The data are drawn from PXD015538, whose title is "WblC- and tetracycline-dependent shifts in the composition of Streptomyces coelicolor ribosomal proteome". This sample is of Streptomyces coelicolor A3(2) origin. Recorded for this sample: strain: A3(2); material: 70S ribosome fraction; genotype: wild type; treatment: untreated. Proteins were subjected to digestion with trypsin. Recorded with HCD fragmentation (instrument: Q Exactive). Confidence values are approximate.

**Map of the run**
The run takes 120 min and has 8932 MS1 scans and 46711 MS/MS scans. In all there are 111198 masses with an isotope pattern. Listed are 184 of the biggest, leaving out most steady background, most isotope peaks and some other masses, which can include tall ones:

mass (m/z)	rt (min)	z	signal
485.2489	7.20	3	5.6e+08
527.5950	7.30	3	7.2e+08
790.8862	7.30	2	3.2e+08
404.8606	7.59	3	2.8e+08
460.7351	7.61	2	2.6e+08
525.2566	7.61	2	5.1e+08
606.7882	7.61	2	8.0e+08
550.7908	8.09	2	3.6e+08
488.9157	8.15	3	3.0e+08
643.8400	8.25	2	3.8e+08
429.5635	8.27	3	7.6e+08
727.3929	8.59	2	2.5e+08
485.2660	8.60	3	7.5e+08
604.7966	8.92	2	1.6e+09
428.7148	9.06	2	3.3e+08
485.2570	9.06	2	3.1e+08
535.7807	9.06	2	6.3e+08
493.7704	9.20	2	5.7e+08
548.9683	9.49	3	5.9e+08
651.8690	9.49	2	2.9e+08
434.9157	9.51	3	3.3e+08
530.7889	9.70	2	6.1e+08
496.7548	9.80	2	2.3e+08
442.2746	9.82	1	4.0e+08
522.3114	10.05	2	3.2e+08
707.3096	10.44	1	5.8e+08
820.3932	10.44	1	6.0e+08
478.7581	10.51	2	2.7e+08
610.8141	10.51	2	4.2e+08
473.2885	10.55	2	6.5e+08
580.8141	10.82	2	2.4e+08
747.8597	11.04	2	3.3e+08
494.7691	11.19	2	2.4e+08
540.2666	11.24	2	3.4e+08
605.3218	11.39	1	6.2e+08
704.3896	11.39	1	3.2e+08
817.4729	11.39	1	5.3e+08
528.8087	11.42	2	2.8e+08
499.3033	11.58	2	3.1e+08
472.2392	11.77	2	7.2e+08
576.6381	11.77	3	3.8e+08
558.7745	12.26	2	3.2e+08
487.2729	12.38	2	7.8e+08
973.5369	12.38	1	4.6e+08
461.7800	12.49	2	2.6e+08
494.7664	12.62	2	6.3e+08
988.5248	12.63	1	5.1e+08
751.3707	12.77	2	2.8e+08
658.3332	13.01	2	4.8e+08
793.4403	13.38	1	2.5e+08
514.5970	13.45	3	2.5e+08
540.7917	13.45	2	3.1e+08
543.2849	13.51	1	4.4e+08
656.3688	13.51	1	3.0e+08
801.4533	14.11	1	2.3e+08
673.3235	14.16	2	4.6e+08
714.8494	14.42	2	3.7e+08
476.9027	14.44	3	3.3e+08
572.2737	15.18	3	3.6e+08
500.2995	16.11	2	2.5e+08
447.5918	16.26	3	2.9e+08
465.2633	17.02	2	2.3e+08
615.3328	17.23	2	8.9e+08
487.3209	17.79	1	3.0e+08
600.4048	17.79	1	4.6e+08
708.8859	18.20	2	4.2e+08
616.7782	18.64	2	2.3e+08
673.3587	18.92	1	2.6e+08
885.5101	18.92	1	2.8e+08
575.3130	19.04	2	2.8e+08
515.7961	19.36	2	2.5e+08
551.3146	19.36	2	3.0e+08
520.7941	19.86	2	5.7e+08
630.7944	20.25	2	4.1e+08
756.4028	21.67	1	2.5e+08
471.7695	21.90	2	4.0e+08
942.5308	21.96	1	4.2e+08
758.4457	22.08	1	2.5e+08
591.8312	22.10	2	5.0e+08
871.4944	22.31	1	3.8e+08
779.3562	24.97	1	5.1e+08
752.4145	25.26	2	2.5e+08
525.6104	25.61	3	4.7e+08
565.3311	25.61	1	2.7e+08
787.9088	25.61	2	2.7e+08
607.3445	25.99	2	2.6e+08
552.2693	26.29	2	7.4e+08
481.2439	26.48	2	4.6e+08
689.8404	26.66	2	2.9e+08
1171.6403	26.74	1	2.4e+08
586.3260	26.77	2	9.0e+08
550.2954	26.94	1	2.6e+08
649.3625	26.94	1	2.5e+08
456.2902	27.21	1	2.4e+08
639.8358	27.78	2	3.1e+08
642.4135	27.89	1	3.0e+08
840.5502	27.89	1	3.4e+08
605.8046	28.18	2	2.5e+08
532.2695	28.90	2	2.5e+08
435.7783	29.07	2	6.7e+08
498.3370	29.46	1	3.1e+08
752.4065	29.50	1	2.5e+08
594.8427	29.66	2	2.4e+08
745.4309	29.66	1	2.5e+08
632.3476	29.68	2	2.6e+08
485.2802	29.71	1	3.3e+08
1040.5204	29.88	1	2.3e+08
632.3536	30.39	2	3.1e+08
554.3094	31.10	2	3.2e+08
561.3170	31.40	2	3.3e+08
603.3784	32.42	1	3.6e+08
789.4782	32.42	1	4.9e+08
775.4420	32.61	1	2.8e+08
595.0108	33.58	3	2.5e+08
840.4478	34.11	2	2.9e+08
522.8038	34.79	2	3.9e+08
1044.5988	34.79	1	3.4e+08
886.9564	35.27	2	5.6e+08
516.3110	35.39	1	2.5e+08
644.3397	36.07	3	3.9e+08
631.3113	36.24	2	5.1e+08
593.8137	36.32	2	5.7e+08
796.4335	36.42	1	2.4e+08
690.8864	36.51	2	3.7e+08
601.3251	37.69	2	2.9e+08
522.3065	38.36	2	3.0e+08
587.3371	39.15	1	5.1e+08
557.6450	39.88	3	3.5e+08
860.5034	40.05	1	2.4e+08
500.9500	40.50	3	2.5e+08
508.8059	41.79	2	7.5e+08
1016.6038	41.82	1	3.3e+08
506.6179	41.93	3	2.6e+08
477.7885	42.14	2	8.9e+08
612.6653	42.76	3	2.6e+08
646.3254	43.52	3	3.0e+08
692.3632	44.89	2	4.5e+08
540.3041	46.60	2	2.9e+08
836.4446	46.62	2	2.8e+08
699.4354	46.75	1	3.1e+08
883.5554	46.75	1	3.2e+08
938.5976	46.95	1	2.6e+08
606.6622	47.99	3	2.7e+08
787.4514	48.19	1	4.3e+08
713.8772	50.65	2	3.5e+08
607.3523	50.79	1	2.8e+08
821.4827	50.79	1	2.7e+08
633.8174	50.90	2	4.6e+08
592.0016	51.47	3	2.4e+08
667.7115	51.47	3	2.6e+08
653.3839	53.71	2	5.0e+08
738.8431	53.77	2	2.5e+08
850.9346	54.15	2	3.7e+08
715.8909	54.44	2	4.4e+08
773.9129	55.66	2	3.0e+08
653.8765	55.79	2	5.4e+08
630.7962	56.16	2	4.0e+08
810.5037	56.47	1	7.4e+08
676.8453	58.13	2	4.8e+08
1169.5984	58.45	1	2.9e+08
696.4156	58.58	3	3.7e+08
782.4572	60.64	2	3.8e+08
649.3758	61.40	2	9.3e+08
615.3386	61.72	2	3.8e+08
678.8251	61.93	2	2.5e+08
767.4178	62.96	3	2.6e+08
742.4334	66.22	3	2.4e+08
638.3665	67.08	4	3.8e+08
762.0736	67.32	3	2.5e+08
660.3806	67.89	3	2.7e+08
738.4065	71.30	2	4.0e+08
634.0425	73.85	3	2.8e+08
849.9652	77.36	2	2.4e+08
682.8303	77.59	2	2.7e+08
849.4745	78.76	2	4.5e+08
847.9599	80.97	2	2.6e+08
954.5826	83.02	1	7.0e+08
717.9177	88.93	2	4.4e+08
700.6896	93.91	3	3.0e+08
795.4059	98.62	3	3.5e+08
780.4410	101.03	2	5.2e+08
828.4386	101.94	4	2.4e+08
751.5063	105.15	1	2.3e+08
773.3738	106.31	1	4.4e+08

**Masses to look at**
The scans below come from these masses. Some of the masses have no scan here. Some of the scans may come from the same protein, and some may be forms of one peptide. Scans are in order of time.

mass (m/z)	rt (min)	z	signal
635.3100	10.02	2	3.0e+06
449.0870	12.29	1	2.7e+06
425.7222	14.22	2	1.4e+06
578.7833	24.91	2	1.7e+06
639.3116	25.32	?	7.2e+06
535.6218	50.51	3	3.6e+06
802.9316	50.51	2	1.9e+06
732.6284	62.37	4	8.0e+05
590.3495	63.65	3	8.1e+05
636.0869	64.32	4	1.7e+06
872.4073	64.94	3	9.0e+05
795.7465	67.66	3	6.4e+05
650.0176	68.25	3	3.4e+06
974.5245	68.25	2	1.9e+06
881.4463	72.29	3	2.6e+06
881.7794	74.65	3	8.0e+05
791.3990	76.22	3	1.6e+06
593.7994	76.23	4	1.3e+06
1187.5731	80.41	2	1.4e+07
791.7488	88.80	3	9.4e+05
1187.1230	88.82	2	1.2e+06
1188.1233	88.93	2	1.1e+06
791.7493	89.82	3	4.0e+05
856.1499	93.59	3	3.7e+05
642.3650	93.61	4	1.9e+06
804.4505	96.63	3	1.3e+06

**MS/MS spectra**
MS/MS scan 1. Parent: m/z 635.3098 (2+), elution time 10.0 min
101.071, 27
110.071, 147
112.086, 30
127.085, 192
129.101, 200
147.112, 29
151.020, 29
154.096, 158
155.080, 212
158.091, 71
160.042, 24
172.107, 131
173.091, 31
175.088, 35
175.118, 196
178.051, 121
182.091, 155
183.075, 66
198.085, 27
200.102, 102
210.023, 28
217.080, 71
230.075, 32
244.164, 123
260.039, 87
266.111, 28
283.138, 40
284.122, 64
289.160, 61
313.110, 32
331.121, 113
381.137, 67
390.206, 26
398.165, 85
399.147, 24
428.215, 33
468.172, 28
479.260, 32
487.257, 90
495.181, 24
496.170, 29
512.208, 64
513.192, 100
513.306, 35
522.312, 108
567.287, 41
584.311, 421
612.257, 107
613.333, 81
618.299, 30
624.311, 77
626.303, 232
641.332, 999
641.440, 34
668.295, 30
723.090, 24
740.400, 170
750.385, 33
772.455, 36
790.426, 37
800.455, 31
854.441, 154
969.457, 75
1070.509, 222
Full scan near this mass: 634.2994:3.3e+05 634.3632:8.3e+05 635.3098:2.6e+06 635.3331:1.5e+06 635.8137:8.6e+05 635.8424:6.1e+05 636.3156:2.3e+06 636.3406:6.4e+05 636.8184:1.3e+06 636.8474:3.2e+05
Assignments: 175.118 = y1 +R; 289.160 = y2 +N; 390.206 = y3 +T; 487.257 = y4 +P; 584.311 = y5 +P; 641.332 = y6 +G; 740.400 = y7 +V; 854.441 = y8 +N; 1070.509 = y10 +TD; 200.102 = b2 +QA; 158.091 = y1-NH3; 567.287 = y5-NH3; 624.311 = y6-NH3; 182.091 = b2-H2O; 183.075 = b2-NH3; 283.138 = b3-H2O; 284.122 = b3-NH3; 398.165 = b4-H2O; 399.147 = b4-NH3; 512.208 = b5-H2O; 513.192 = b5-NH3; 612.257 = b6-NH3; 668.295 = b7-H2O; 101.071 = a1; 172.107 = a2; 626.303 = parent-H2O(2+); 127.085 = int GP-CO; 155.080 = int GP; 173.091 = int AT; 217.080 = int TD; 230.075 = int DN; 313.110 = int TDN-H2O; 331.121 = int TDN; 112.086 = immonium R-NH3
Putative peptide: QATDNVGPPTNR 0.99
Source protein: phosphatidyl-myo-inositol dimannoside synthase (SCO2132, Q9X7Z1)

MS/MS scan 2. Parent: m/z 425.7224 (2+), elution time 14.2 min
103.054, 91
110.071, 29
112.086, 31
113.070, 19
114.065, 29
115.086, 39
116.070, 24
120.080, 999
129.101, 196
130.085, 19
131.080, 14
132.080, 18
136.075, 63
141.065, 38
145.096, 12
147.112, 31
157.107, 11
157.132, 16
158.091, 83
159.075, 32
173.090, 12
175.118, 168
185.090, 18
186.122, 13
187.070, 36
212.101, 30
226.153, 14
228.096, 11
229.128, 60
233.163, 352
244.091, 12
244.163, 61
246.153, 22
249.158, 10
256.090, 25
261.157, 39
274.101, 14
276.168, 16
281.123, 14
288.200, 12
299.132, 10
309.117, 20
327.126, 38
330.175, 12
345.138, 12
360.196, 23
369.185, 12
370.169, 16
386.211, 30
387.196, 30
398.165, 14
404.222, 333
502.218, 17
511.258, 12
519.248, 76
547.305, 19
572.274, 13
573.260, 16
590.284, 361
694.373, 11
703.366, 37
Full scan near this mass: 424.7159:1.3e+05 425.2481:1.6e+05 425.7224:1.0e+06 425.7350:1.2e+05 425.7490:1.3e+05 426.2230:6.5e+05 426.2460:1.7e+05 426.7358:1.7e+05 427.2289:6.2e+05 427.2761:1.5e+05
Assignments: 175.118 = y1 +R; 246.153 = y2 +A; 404.222 = y4 +GT; 519.248 = y5 +D; 590.284 = y6 +A; 703.366 = y7 +I; 261.157 = b2 +FI; 157.107 = y1-H2O; 158.091 = y1-NH3; 229.128 = y2-NH3; 330.175 = y3-NH3; 386.211 = y4-H2O; 387.196 = y4-NH3; 502.218 = y5-NH3; 572.274 = y6-H2O; 573.260 = y6-NH3; 233.163 = a2; 131.080 = int GT-CO; 141.065 = int GT-H2O; 145.096 = int TA-CO; 159.075 = int GT; 173.090 = int TA; 187.070 = int AD; 244.091 = int ADG; 256.090 = int DGT-H2O; 274.101 = int DGT; 345.138 = int ADGT; 112.086 = immonium R-NH3; 120.080 = immonium F
Putative peptide: FIADGTAR 0.99
Source protein: Solute-binding lipoprotein (SCO6644, O86690)

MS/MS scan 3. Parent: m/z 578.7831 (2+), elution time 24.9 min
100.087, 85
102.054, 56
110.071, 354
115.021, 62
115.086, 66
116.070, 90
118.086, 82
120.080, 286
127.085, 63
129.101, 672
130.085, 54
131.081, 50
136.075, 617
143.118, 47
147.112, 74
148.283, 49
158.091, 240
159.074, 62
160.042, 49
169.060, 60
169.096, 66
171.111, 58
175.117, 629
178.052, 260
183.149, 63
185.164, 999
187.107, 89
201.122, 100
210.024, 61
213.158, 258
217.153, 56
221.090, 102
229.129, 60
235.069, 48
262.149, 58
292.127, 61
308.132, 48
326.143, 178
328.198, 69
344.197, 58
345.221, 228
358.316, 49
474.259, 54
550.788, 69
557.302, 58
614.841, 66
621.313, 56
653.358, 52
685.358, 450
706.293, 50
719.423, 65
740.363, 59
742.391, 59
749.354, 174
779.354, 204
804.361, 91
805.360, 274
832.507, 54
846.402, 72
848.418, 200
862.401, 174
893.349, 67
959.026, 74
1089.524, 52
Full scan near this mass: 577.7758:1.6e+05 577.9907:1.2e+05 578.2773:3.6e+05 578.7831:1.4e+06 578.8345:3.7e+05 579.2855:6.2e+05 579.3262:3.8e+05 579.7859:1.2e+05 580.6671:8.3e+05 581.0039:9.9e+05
Assignments: no assignments
Putative peptide: unknown

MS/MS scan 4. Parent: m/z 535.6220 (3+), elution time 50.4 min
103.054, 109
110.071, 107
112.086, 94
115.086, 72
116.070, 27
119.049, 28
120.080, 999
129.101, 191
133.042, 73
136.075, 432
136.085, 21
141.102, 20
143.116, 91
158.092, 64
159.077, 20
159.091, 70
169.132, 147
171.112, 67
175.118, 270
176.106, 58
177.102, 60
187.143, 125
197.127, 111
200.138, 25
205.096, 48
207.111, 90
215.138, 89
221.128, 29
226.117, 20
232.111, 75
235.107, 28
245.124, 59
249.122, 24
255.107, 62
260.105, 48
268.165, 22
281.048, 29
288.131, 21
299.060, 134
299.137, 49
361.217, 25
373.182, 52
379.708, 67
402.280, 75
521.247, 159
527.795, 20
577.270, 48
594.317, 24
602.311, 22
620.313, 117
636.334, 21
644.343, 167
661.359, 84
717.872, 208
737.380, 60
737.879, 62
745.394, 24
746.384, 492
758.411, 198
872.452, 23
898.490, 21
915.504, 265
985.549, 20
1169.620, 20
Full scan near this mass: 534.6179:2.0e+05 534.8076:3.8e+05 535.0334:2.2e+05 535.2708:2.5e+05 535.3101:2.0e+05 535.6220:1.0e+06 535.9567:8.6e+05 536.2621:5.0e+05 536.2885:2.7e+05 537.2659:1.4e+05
Assignments: 175.118 = y1 +R; 361.217 = y3 +VS; 521.247 = y4 +C(cam); 620.313 = y5 +V; 915.504 = y8 +PVV; 644.343 = y11(2+) +TDR; 717.872 = y12(2+) +F; 746.384 = y13(2+) +G; 171.112 = b2 +LG; 985.549 = b9; 158.092 = y1-NH3; 245.124 = y2-NH3; 602.311 = y5-H2O; 527.795 = y9-NH3(2+); 737.380 = y13-H2O(2+); 737.879 = y13-NH3(2+); 143.116 = a2; 169.132 = int PV-CO; 177.102 = int GF-CO; 197.127 = int PV; 205.096 = int GF; 221.128 = int FT-CO; 232.111 = int VC(cam)-CO; 249.122 = int FT; 260.105 = int VC(cam); 373.182 = int TDR; 112.086 = immonium R-NH3; 120.080 = immonium F; 133.042 = immonium C(cam)
Putative peptide: LGFTDRPVVVC(cam)VSR 0.99
Source protein: phosphatidyl-myo-inositol dimannoside synthase (SCO2132, Q9X7Z1)

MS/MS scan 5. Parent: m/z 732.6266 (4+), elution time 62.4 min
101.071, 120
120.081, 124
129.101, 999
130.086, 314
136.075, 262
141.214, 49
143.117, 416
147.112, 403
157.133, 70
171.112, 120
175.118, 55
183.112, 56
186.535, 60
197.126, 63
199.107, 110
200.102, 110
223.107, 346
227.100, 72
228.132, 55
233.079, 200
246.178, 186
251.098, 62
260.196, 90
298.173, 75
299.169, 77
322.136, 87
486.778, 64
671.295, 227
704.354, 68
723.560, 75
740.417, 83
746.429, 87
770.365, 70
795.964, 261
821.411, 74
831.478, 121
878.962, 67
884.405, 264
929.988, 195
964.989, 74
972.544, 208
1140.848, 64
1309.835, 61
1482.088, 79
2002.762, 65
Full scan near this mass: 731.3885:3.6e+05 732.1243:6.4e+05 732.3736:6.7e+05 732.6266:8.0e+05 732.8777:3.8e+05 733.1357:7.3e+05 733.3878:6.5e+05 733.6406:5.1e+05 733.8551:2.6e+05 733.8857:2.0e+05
Assignments: 147.112 = y1 +K; 246.178 = y2 +V; 878.962 = y15(2+); 964.989 = y17(2+) +AT; 671.295 = b7; 770.365 = b8 +V; 884.405 = b9 +N; 129.101 = y1-H2O; 130.086 = y1-NH3; 299.169 = int NLA; 101.071 = immonium Q; 136.075 = immonium Y
Putative peptide: KPGDGDTVNLATYDNRPELPEVAQVVK via the M+2 peak 0.90
Source protein: Solute-binding lipoprotein (SCO6644, O86690)

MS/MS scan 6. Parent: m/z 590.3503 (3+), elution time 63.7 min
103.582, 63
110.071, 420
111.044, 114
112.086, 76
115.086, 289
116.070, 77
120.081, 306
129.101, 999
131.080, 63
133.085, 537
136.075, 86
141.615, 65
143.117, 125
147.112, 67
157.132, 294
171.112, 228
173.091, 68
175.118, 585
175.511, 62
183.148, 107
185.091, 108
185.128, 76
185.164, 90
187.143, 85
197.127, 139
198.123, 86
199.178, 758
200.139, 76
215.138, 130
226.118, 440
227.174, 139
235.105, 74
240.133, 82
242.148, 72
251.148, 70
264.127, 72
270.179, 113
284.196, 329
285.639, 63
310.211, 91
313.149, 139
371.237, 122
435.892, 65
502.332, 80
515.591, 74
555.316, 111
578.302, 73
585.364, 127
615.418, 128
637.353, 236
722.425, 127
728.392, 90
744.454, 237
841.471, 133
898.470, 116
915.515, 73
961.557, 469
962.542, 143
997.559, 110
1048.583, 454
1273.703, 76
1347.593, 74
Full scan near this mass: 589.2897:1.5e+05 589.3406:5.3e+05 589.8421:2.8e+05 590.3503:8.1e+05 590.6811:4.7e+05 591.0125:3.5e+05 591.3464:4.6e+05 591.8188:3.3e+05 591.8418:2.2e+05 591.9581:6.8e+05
Assignments: 175.118 = y1 +R; 371.237 = y3 +PV; 585.364 = y5 +LT; 722.425 = y6 +H; 961.557 = y9 +PAA; 1048.583 = y10 +S; 1273.703 = y12 +PQ; 637.353 = y12(2+); 227.174 = b2 +LI; 284.196 = b3 +G; 199.178 = a2; 240.133 = int PAA; 270.179 = int GLV; 310.211 = int LVP; 313.149 = int PQS; 110.071 = immonium H; 112.086 = immonium R-NH3
Putative peptide: LIGLVPQSPAAHLTPVR 0.99
Source protein: Nickel import system ATP-binding protein NikD (SCO6454, Q9ZBF9)

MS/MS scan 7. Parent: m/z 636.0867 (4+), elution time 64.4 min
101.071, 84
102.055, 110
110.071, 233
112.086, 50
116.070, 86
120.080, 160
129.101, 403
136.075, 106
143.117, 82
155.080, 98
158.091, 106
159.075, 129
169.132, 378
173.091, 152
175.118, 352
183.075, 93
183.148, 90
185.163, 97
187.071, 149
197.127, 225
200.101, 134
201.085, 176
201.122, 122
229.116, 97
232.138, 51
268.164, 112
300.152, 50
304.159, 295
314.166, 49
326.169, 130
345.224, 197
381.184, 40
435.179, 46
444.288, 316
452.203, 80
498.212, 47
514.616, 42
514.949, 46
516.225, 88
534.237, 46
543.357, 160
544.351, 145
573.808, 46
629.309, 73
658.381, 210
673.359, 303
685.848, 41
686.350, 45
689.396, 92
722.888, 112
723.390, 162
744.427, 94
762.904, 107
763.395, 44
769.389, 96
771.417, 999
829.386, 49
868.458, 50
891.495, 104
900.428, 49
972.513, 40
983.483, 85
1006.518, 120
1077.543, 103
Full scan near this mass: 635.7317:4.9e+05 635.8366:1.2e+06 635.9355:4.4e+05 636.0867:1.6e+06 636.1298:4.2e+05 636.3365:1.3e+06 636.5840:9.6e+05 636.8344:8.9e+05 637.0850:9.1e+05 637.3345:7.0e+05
Assignments: 175.118 = y1 +R; 689.396 = y5; 573.808 = y10(2+); 673.359 = y12(2+) +AQ; 722.888 = y13(2+) +V; 771.417 = y14(2+) +P; 514.616 = y14(3+); 159.075 = b2 +TG; 516.225 = b5 +ELD; 629.309 = b6 +I; 829.386 = b8 +AE; 900.428 = b9 +A; 158.091 = y1-NH3; 762.904 = y14-NH3(2+); 498.212 = b5-H2O; 268.164 = int AVP; 300.152 = int GEL; 101.071 = immonium Q; 102.055 = immonium E; 112.086 = immonium R-NH3; 514.949 = y14(3+) 13C; 723.390 = y13(2+) 13C
Putative peptide: TGELDIAEAVPVAQAASLDEKTRR via the M+1 peak 0.90
Source protein: Solute-binding lipoprotein (SCO6644, O86690)

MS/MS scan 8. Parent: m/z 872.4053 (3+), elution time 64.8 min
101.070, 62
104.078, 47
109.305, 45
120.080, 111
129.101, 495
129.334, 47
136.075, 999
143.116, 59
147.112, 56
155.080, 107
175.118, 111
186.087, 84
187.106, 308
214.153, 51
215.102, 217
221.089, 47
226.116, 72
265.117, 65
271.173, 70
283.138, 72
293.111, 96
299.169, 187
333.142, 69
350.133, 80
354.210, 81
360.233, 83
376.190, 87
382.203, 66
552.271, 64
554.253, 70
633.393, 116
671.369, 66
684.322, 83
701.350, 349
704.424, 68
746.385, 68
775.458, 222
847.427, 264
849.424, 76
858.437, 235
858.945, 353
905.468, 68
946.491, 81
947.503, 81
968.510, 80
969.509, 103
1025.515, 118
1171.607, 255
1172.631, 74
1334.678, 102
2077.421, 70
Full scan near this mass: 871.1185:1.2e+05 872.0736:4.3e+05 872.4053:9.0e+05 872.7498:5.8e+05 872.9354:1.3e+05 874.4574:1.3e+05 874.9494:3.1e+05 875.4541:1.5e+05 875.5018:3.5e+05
Assignments: 175.118 = y1 +R; 360.233 = y3 +GK; 746.385 = y6 +WAE; 847.427 = y7 +T; 946.491 = y8 +V; 1171.607 = y11 +GPA; 1334.678 = y12 +Y; 858.437 = y17(2+); 215.102 = b2 +DV; 849.424 = y17-H2O(2+); 187.106 = a2; 186.087 = int GAG; 226.116 = int PGA; 283.138 = int PGAG; 350.133 = int YEG; 382.203 = int PGAGV; 136.075 = immonium Y; 858.945 = y17(2+) 13C; 947.503 = y8 13C
Putative peptide: DVYEGYGDPGAGVYGPAVTWAEGKR via the M+1 peak 0.90
Source protein: Solute-binding lipoprotein (SCO6644, O86690)

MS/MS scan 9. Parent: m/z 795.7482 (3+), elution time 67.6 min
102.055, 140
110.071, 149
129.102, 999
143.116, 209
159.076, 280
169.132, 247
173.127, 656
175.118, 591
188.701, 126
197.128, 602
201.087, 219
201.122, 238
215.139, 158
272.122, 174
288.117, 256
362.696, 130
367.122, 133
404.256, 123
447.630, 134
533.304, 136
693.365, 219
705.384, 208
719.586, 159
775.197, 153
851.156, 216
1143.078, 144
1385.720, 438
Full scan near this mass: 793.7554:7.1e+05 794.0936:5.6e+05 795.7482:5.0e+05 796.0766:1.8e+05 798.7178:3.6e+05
Assignments: 175.118 = y1 +R; 404.256 = y3 +KT; 533.304 = y4 +E; 1385.720 = y13; 693.365 = y13(2+); 159.076 = b2 +TG; 288.117 = b3 +E; 272.122 = int AEA; 102.055 = immonium E
Putative peptide: TGELDIAEAVPVAQAASLDEKTR via the M+1 peak 0.90
Source protein: Solute-binding lipoprotein (SCO6644, O86690)

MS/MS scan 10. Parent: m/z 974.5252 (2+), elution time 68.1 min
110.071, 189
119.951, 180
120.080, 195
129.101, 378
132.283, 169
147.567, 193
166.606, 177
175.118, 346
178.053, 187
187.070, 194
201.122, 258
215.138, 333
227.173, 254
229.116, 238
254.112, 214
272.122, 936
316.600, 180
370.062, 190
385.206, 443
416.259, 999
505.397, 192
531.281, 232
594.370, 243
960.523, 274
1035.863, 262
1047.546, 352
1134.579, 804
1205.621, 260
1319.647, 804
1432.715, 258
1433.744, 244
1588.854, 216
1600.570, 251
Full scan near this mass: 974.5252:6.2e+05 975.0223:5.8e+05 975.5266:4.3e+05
Assignments: 175.118 = y1 +R; 416.259 = y4 +AGL; 531.281 = y5 +D; 960.523 = y9; 1047.546 = y10 +S; 1134.579 = y11 +S; 1205.621 = y12 +A; 1319.647 = y13 +N; 1432.715 = y14 +L; 272.122 = b3-H2O; 385.206 = b4-H2O; 187.070 = int DA; 201.122 = int SL; 227.173 = int LL; 120.080 = immonium F
Putative peptide: TTSLLLNASSGPFKDAGLR 0.90
Source protein: Solute-binding lipoprotein (SCO6644, O86690)

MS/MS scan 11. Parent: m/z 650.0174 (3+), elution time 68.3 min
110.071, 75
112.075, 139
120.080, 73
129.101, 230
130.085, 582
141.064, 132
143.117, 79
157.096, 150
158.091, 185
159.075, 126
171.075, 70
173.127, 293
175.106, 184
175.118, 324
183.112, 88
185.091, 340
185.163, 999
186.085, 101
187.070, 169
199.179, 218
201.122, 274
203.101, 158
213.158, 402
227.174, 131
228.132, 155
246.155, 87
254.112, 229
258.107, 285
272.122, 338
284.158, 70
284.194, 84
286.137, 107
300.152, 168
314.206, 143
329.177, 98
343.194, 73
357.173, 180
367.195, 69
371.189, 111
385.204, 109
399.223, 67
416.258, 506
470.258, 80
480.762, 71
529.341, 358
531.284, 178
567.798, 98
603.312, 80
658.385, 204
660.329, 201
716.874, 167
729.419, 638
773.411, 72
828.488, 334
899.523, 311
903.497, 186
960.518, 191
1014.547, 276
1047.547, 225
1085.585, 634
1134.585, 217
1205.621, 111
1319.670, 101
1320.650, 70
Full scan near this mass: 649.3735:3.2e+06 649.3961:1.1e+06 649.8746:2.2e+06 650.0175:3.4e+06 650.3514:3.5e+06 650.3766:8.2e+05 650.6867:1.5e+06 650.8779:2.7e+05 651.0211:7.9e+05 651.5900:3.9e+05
The same neutral mass as scan 10, at another charge and at about the same time. The peaks in common include scan 10's y1, y4, y5, y9, y10, y11, y12 and y13.
Assignments: 175.118 = y1 +R; 416.258 = y4 +AGL; 531.284 = y5 +D; 903.497 = y8 +PFK; 960.518 = y9 +G; 480.762 = y9(2+); 1047.547 = y10 +S; 1134.585 = y11 +S; 567.798 = y11(2+); 1205.621 = y12 +A; 603.312 = y12(2+); 1319.670 = y13 +N; 660.329 = y13(2+); 716.874 = y14(2+) +L; 773.411 = y15(2+) +L; 203.101 = b2 +TT; 158.091 = y1-NH3; 185.091 = b2-H2O; 272.122 = b3-H2O; 385.204 = b4-H2O; 175.106 = a2; 314.206 = int SLL; 357.173 = int DAGL; 120.080 = immonium F
Putative peptide: TTSLLLNASSGPFKDAGLR 0.99
Source protein: Solute-binding lipoprotein (SCO6644, O86690)
Likely interfering peptide: VIADAVAEGLIAR [z=2] - 213.158 = b2; 246.155 = y2; 284.194 = b3; 399.223 = b4; 470.258 = b5; 529.341 = y5; 658.385 = y6; 729.419 = y7; 828.488 = y8; 899.523 = y9; 1014.547 = y10; 1085.585 = y11

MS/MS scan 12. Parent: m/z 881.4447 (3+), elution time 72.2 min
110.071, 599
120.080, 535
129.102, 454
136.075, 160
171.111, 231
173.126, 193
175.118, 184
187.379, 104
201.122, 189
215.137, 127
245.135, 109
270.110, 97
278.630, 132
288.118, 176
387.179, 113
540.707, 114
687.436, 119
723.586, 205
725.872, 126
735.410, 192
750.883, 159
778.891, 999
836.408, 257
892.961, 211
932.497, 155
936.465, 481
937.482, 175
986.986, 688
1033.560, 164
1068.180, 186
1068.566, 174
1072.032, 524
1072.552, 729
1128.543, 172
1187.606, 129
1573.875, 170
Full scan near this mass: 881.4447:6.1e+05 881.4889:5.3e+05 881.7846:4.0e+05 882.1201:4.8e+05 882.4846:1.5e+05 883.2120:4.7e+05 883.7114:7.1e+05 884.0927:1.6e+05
Assignments: 175.118 = y1 +R; 778.891 = y15(2+); 836.408 = y16(2+) +D; 892.961 = y17(2+) +L; 936.465 = y18(2+) +S; 986.986 = y19(2+) +T; 1072.032 = y21(2+) +GL; 171.111 = b2 +LG; 288.118 = int TEG
Putative peptide: LGVTEGLTSLDANGSAAPALAESWRR 0.90
Source protein: Solute-binding lipoprotein (SCO6644, O86690)

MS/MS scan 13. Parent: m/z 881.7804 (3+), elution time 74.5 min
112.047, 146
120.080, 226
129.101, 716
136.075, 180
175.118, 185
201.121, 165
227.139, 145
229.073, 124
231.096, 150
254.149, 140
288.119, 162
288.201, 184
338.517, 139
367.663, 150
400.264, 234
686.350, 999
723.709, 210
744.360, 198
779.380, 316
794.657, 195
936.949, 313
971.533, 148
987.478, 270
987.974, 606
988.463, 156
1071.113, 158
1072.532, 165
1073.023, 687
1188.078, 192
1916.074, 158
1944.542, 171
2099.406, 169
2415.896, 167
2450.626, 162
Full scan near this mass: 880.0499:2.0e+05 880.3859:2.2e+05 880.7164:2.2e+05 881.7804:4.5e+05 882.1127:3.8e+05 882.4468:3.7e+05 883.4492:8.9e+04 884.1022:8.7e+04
Relative to scan 12, the neutral mass is about 1.01 Da heavier. Shared peaks include that scan's y1. Moved by the same mass, divided by the ion's charge: that scan's y15(2+) to 779.380, y18(2+) to 936.949, y19(2+) to 987.478, y21(2+) to 1072.532.
Assignments: 175.118 = y1 +R; 686.350 = y13(2+); 779.380 = y15(2+) +AN(deam); 936.949 = y18(2+) +SLD; 987.478 = y19(2+) +T; 1072.532 = y21(2+) +GL; 971.533 = b10; 288.119 = int TEG; 987.974 = y19(2+) 13C
Putative peptide: LGVTEGLTSLDAN(deam)GSAAPALAESWRR 0.90
Source protein: Solute-binding lipoprotein (SCO6644, O86690)

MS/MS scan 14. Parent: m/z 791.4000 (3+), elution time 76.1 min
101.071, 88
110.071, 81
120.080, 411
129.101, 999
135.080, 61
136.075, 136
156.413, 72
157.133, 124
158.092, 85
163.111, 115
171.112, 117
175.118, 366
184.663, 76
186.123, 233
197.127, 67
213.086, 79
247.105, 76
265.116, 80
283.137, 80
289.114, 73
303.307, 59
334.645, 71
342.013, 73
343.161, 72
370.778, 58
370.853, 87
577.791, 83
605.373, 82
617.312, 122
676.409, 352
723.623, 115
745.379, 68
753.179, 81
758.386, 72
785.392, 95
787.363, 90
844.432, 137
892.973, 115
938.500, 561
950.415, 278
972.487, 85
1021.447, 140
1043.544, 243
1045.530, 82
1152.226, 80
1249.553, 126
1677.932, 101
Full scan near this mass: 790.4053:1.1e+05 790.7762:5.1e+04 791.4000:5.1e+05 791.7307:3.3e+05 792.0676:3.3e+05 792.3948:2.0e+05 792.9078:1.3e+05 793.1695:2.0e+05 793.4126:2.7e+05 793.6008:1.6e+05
Assignments: 175.118 = y1 +R; 605.373 = y5; 676.409 = y6 +A; 938.500 = y8 +FD; 950.415 = b8; 1021.447 = b9 +A; 1249.553 = b11 +LD; 158.092 = y1-NH3; 265.116 = a2; 785.392 = parent-H2O(3+); 120.080 = immonium F; 136.075 = immonium Y
Putative peptide: EYSRLEGDALDGKFDAFVLAR 0.90
Source protein: Solute-binding lipoprotein (SCO6644, O86690)

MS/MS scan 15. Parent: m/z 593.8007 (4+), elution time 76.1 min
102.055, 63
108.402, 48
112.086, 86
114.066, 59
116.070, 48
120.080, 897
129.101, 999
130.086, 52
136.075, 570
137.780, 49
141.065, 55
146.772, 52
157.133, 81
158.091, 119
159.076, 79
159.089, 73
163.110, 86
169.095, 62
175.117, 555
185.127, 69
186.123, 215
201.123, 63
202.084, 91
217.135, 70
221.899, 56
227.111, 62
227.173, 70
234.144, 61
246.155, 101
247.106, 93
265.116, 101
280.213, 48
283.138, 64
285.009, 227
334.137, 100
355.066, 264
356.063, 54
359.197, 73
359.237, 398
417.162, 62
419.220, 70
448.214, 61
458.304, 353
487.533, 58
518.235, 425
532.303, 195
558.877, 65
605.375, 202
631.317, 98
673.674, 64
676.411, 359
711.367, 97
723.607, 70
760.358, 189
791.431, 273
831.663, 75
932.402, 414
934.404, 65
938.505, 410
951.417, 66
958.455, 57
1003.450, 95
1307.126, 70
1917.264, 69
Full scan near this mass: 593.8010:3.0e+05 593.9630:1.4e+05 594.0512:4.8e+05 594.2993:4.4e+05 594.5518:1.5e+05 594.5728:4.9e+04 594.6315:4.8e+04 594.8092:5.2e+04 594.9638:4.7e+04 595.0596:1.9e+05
The same neutral mass as scan 14, in a different charge state and at about the same time. Shared peaks include scan 14's y1, y5, y6 and y8.
Assignments: 175.117 = y1 +R; 246.155 = y2 +A; 359.237 = y3 +L; 458.304 = y4 +V; 605.375 = y5 +F; 676.411 = y6 +A; 791.431 = y7 +D; 938.505 = y8 +F; 158.091 = y1-NH3; 518.235 = b4-H2O; 631.317 = b5-H2O; 760.358 = b6-H2O; 932.402 = b8-H2O; 1003.450 = b9-H2O; 102.055 = a1; 265.116 = a2; 157.133 = int AL-CO; 185.127 = int AL; 186.123 = int GK; 334.137 = int FDA; 448.214 = int DGKF; 112.086 = immonium R-NH3; 120.080 = immonium F; 136.075 = immonium Y
Putative peptide: EYSRLEGDALDGKFDAFVLAR 0.90
Source protein: Solute-binding lipoprotein (SCO6644, O86690)

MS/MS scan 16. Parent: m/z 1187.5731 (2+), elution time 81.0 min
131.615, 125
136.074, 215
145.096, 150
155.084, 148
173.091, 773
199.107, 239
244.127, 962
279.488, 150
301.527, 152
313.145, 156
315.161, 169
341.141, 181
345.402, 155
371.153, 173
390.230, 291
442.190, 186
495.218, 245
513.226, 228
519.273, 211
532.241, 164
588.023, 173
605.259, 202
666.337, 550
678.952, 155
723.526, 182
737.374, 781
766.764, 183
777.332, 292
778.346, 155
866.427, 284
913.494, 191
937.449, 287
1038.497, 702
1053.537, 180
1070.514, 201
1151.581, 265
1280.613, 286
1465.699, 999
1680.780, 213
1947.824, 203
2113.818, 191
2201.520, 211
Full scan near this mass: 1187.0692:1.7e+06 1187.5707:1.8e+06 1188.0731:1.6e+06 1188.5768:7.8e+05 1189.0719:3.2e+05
Assignments: no assignments
Putative peptide: no reliable match

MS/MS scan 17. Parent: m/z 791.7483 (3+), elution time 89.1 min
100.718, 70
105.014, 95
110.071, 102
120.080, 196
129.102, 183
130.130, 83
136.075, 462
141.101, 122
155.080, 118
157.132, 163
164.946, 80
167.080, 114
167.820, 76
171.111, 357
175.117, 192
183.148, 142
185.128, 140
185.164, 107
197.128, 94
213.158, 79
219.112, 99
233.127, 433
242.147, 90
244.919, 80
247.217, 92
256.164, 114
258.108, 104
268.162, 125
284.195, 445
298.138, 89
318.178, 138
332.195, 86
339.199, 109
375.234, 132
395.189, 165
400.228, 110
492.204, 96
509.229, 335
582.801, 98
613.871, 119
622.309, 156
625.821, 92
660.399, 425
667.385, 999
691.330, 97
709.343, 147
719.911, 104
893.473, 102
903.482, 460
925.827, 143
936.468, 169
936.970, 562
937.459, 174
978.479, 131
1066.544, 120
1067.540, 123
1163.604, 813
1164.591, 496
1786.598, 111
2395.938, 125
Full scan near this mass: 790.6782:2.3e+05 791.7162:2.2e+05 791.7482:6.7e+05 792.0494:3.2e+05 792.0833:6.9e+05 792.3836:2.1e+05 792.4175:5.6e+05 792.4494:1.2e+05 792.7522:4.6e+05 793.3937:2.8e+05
Assignments: 175.117 = y1 +R; 375.234 = y3 +LS; 660.399 = y6 +ATL; 903.482 = y9 +GAD; 1066.544 = y10 +Y; 1163.604 = y11 +P; 625.821 = y12(2+) +S; 936.468 = y18(2+); 171.111 = b2 +VA; 284.195 = b3 +L; 256.164 = int ALA; 258.108 = int ADA; 298.138 = int PAE; 332.195 = int LAF; 395.189 = int PPAE; 509.229 = int PPAEN; 120.080 = immonium F; 136.075 = immonium Y; 1067.540 = y10 13C
Putative peptide: VALAFPPAENLSPYGADATLLSR 0.90
Source protein: Solute-binding lipoprotein (SCO6644, O86690)

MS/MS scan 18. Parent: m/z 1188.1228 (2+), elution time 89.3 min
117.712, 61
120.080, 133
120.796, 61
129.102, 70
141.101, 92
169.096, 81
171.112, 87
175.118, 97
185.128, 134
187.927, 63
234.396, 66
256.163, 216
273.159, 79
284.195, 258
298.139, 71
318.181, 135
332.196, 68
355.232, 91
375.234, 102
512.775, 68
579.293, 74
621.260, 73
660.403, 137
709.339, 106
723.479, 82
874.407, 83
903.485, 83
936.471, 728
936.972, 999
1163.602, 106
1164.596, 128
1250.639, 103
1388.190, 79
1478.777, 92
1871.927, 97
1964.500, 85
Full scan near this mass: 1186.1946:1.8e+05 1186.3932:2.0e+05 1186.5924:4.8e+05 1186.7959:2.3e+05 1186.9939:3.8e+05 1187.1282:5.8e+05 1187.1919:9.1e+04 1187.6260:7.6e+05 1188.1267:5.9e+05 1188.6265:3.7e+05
Assignments: 175.118 = y1 +R; 375.234 = y3 +LS; 660.403 = y6 +ATL; 903.485 = y9 +GAD; 1163.602 = y11 +PY; 1250.639 = y12 +S; 1871.927 = y18; 936.471 = y18(2+); 171.112 = b2 +VA; 284.195 = b3 +L; 355.232 = b4 +A; 256.163 = int ALA; 298.139 = int PAE; 332.196 = int LAF; 120.080 = immonium F; 936.972 = y18(2+) 13C; 1164.596 = y11 13C
Putative peptide: VALAFPPAENLSPYGADATLLSR via the M+2 peak 0.90
Source protein: Solute-binding lipoprotein (SCO6644, O86690)

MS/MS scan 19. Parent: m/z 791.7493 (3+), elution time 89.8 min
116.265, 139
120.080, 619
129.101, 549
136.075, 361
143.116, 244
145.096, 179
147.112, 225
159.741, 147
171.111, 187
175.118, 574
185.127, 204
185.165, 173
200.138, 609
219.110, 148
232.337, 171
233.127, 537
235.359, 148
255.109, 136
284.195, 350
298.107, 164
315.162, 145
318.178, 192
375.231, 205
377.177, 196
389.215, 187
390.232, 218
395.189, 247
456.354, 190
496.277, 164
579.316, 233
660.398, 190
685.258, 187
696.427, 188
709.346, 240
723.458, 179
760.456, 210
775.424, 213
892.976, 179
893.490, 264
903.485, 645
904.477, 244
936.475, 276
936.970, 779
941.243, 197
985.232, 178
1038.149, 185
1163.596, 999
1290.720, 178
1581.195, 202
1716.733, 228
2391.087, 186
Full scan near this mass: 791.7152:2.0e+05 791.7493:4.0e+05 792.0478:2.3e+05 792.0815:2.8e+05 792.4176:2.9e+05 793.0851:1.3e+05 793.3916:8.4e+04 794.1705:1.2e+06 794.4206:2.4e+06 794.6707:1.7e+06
The same precursor as scan 17. Shared peaks include that scan's b2, b3, y1, y3, y6, y9, y11 and y18(2+).
Assignments: 175.118 = y1 +R; 375.231 = y3 +LS; 660.398 = y6 +ATL; 775.424 = y7 +D; 903.485 = y9 +GA; 1163.596 = y11 +PY; 936.475 = y18(2+); 171.111 = b2 +VA; 284.195 = b3 +L; 143.116 = a2; 315.162 = int NLS; 395.189 = int PPAE; 120.080 = immonium F; 136.075 = immonium Y
Putative peptide: VALAFPPAENLSPYGADATLLSR 0.90
Source protein: Solute-binding lipoprotein (SCO6644, O86690)

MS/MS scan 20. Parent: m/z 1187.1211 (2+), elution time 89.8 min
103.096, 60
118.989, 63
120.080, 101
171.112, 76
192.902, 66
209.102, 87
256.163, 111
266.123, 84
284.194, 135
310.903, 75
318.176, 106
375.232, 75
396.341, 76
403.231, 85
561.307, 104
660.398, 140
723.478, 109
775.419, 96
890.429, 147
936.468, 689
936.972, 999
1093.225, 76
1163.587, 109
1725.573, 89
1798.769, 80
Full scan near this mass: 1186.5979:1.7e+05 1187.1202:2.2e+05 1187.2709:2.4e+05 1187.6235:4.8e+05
Same neutral mass as scan 19, at another charge and at about the same time. The peaks in common include that scan's b2, b3, y3, y6, y7, y11 and y18(2+).
Assignments: 375.232 = y3 +LSR; 660.398 = y6 +ATL; 775.419 = y7 +D; 1163.587 = y11; 936.468 = y18(2+); 171.112 = b2 +VA; 284.194 = b3 +L; 256.163 = int ALA; 403.231 = int ALAF; 120.080 = immonium F; 936.972 = y18(2+) 13C
Putative peptide: VALAFPPAENLSPYGADATLLSR 0.90
Source protein: Solute-binding lipoprotein (SCO6644, O86690)

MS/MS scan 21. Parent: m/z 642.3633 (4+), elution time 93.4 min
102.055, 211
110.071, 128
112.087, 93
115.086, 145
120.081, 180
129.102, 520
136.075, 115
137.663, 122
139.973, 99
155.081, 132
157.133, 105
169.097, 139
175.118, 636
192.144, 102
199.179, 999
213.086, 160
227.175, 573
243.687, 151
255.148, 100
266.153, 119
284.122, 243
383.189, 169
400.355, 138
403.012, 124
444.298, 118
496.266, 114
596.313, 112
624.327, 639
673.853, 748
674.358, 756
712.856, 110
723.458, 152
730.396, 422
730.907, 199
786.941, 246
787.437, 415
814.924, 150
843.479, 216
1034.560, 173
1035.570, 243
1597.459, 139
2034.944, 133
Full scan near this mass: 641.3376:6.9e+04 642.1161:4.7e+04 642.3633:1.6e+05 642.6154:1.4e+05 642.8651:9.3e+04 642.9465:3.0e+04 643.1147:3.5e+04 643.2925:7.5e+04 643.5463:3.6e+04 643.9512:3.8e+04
Assignments: 175.118 = y1 +R; 444.298 = y3 +LR; 624.327 = y11(2+); 673.853 = y12(2+) +V; 730.396 = y13(2+) +I; 786.941 = y14(2+) +L; 843.479 = y15(2+) +L; 1034.560 = y19(2+); 227.175 = b2 +IL; 199.179 = a2; 155.081 = int GP; 213.086 = int PD; 284.122 = int PDA; 383.189 = int PDAV; 102.055 = immonium E; 112.087 = immonium R-NH3; 136.075 = immonium Y; 674.358 = y12(2+) 13C; 787.437 = y14(2+) 13C
Putative peptide: ILAAEPDAVLLIVGGGPYEKDLRR via the M+1 peak 0.90
Source protein: phosphatidyl-myo-inositol dimannoside synthase (SCO2132, Q9X7Z1)

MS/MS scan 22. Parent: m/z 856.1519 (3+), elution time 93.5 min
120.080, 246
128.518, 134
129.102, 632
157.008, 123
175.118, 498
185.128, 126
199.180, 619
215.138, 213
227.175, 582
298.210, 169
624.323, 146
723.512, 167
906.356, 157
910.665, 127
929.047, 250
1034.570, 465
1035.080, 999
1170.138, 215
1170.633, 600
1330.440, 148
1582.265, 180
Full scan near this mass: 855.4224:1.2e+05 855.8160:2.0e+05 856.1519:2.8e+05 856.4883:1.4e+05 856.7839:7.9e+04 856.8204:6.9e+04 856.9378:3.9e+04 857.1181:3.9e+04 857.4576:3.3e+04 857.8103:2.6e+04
Assignments: 175.118 = y1 +R; 624.323 = y11(2+); 1034.570 = y19(2+); 1170.138 = y22(2+) +AAE; 227.175 = b2 +IL; 298.210 = b3 +A; 199.180 = a2; 1035.080 = y19(2+) 13C; 1170.633 = y22(2+) 13C
Putative peptide: ILAAEPDAVLLIVGGGPYEKDLRR via the M+1 peak 0.60; alternatively other 0.40
Source protein: phosphatidyl-myo-inositol dimannoside synthase (SCO2132, Q9X7Z1), if the peptide is right

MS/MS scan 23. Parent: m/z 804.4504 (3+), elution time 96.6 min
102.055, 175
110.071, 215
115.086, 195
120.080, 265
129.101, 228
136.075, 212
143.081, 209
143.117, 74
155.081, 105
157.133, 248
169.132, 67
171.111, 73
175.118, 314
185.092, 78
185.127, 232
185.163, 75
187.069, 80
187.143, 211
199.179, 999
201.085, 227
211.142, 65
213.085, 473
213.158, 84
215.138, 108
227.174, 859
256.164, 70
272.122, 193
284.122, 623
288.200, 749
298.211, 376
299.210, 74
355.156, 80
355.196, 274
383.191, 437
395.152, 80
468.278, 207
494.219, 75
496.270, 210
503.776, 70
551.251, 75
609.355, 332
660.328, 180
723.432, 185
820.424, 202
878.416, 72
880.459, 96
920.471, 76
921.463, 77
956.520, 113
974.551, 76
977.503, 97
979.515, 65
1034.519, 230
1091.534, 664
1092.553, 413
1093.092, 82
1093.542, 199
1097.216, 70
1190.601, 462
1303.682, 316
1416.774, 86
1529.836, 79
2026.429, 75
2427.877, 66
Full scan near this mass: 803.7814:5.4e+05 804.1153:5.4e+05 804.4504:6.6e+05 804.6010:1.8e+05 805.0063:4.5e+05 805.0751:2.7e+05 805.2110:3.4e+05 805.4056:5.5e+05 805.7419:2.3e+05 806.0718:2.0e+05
Assignments: 175.118 = y1 +R; 288.200 = y2 +L; 920.471 = y7; 977.503 = y8 +G; 1034.519 = y9 +G; 1091.534 = y10 +G; 1190.601 = y11 +V; 1303.682 = y12 +I; 1416.774 = y13 +L; 1529.836 = y14 +L; 956.520 = y18(2+); 227.174 = b2 +IL; 298.211 = b3 +A; 880.459 = b9; 199.179 = a2; 115.086 = int AA-CO; 143.081 = int AA; 143.117 = int AV-CO; 155.081 = int GP; 157.133 = int LA-CO; 171.111 = int AV; 185.092 = int PD-CO; 185.127 = int LA; 185.163 = int VL-CO; 187.069 = int DA; 201.085 = int AE; 213.085 = int PD; 213.158 = int VL; 256.164 = int LAA; 272.122 = int AAE; 284.122 = int PDA; 383.191 = int PDAV; 496.270 = int PDAVL; 609.355 = int PDAVLL; 102.055 = immonium E; 136.075 = immonium Y
Putative peptide: ILAAEPDAVLLIVGGGPYEKDLR via the M+2 peak 0.99
Source protein: phosphatidyl-myo-inositol dimannoside synthase (SCO2132, Q9X7Z1)

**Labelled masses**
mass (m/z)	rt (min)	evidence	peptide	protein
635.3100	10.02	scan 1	QATDNVGPPTNR	phosphatidyl-myo-inositol dimannoside synthase (Q9X7Z1)
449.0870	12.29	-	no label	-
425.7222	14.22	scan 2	FIADGTAR	Solute-binding lipoprotein (O86690)
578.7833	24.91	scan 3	no label	-
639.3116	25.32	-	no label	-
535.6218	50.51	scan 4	LGFTDRPVVVC(cam)VSR	phosphatidyl-myo-inositol dimannoside synthase (Q9X7Z1)
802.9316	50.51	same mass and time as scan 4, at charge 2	LGFTDRPVVVC(cam)VSR	phosphatidyl-myo-inositol dimannoside synthase (Q9X7Z1)
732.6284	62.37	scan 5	KPGDGDTVNLATYDNRPELPEVAQVVK via the M+2 peak	Solute-binding lipoprotein (O86690)
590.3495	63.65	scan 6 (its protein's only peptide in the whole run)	LIGLVPQSPAAHLTPVR	Nickel import system ATP-binding protein NikD (Q9ZBF9) (rests on one peptide)
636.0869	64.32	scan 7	TGELDIAEAVPVAQAASLDEKTRR via the M+1 peak	Solute-binding lipoprotein (O86690)
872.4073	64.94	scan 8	DVYEGYGDPGAGVYGPAVTWAEGKR via the M+1 peak	Solute-binding lipoprotein (O86690)
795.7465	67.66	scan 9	TGELDIAEAVPVAQAASLDEKTR via the M+1 peak	Solute-binding lipoprotein (O86690)
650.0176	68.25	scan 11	TTSLLLNASSGPFKDAGLR	Solute-binding lipoprotein (O86690)
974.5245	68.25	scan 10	TTSLLLNASSGPFKDAGLR	Solute-binding lipoprotein (O86690)
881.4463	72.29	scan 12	LGVTEGLTSLDANGSAAPALAESWRR	Solute-binding lipoprotein (O86690)
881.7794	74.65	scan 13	LGVTEGLTSLDAN(deam)GSAAPALAESWRR	Solute-binding lipoprotein (O86690)
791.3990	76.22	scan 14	EYSRLEGDALDGKFDAFVLAR	Solute-binding lipoprotein (O86690)
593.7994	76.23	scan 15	EYSRLEGDALDGKFDAFVLAR	Solute-binding lipoprotein (O86690)
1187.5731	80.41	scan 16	no label	-
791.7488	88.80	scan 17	VALAFPPAENLSPYGADATLLSR	Solute-binding lipoprotein (O86690)
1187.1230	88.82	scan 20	VALAFPPAENLSPYGADATLLSR	Solute-binding lipoprotein (O86690)
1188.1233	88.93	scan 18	VALAFPPAENLSPYGADATLLSR via the M+2 peak	Solute-binding lipoprotein (O86690)
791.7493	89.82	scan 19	VALAFPPAENLSPYGADATLLSR	Solute-binding lipoprotein (O86690)
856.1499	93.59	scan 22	ILAAEPDAVLLIVGGGPYEKDLRR via the M+1 peak (uncertain)	phosphatidyl-myo-inositol dimannoside synthase (Q9X7Z1), if the peptide is right
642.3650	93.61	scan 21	ILAAEPDAVLLIVGGGPYEKDLRR via the M+1 peak	phosphatidyl-myo-inositol dimannoside synthase (Q9X7Z1)
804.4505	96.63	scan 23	ILAAEPDAVLLIVGGGPYEKDLR via the M+2 peak	phosphatidyl-myo-inositol dimannoside synthase (Q9X7Z1)

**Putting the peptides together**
- Scans 1, 4, 21 and 23: 4 peptides of phosphatidyl-myo-inositol dimannoside synthase (SCO2132, Q9X7Z1). These scans cover residues 194-207, 224-247 and 390-401 of its 412 residues. Scan 22 may belong here too.
- Scans 2, 5, 7, 8, 9, 10, 11, 12, 13, 14, 15, 17, 18, 19 and 20: 9 peptides of Solute-binding lipoprotein (SCO6644, O86690). These scans cover residues 46-94, 229-236, 242-265, 272-290, 305-329, 340-366 and 382-402 of its 503 residues.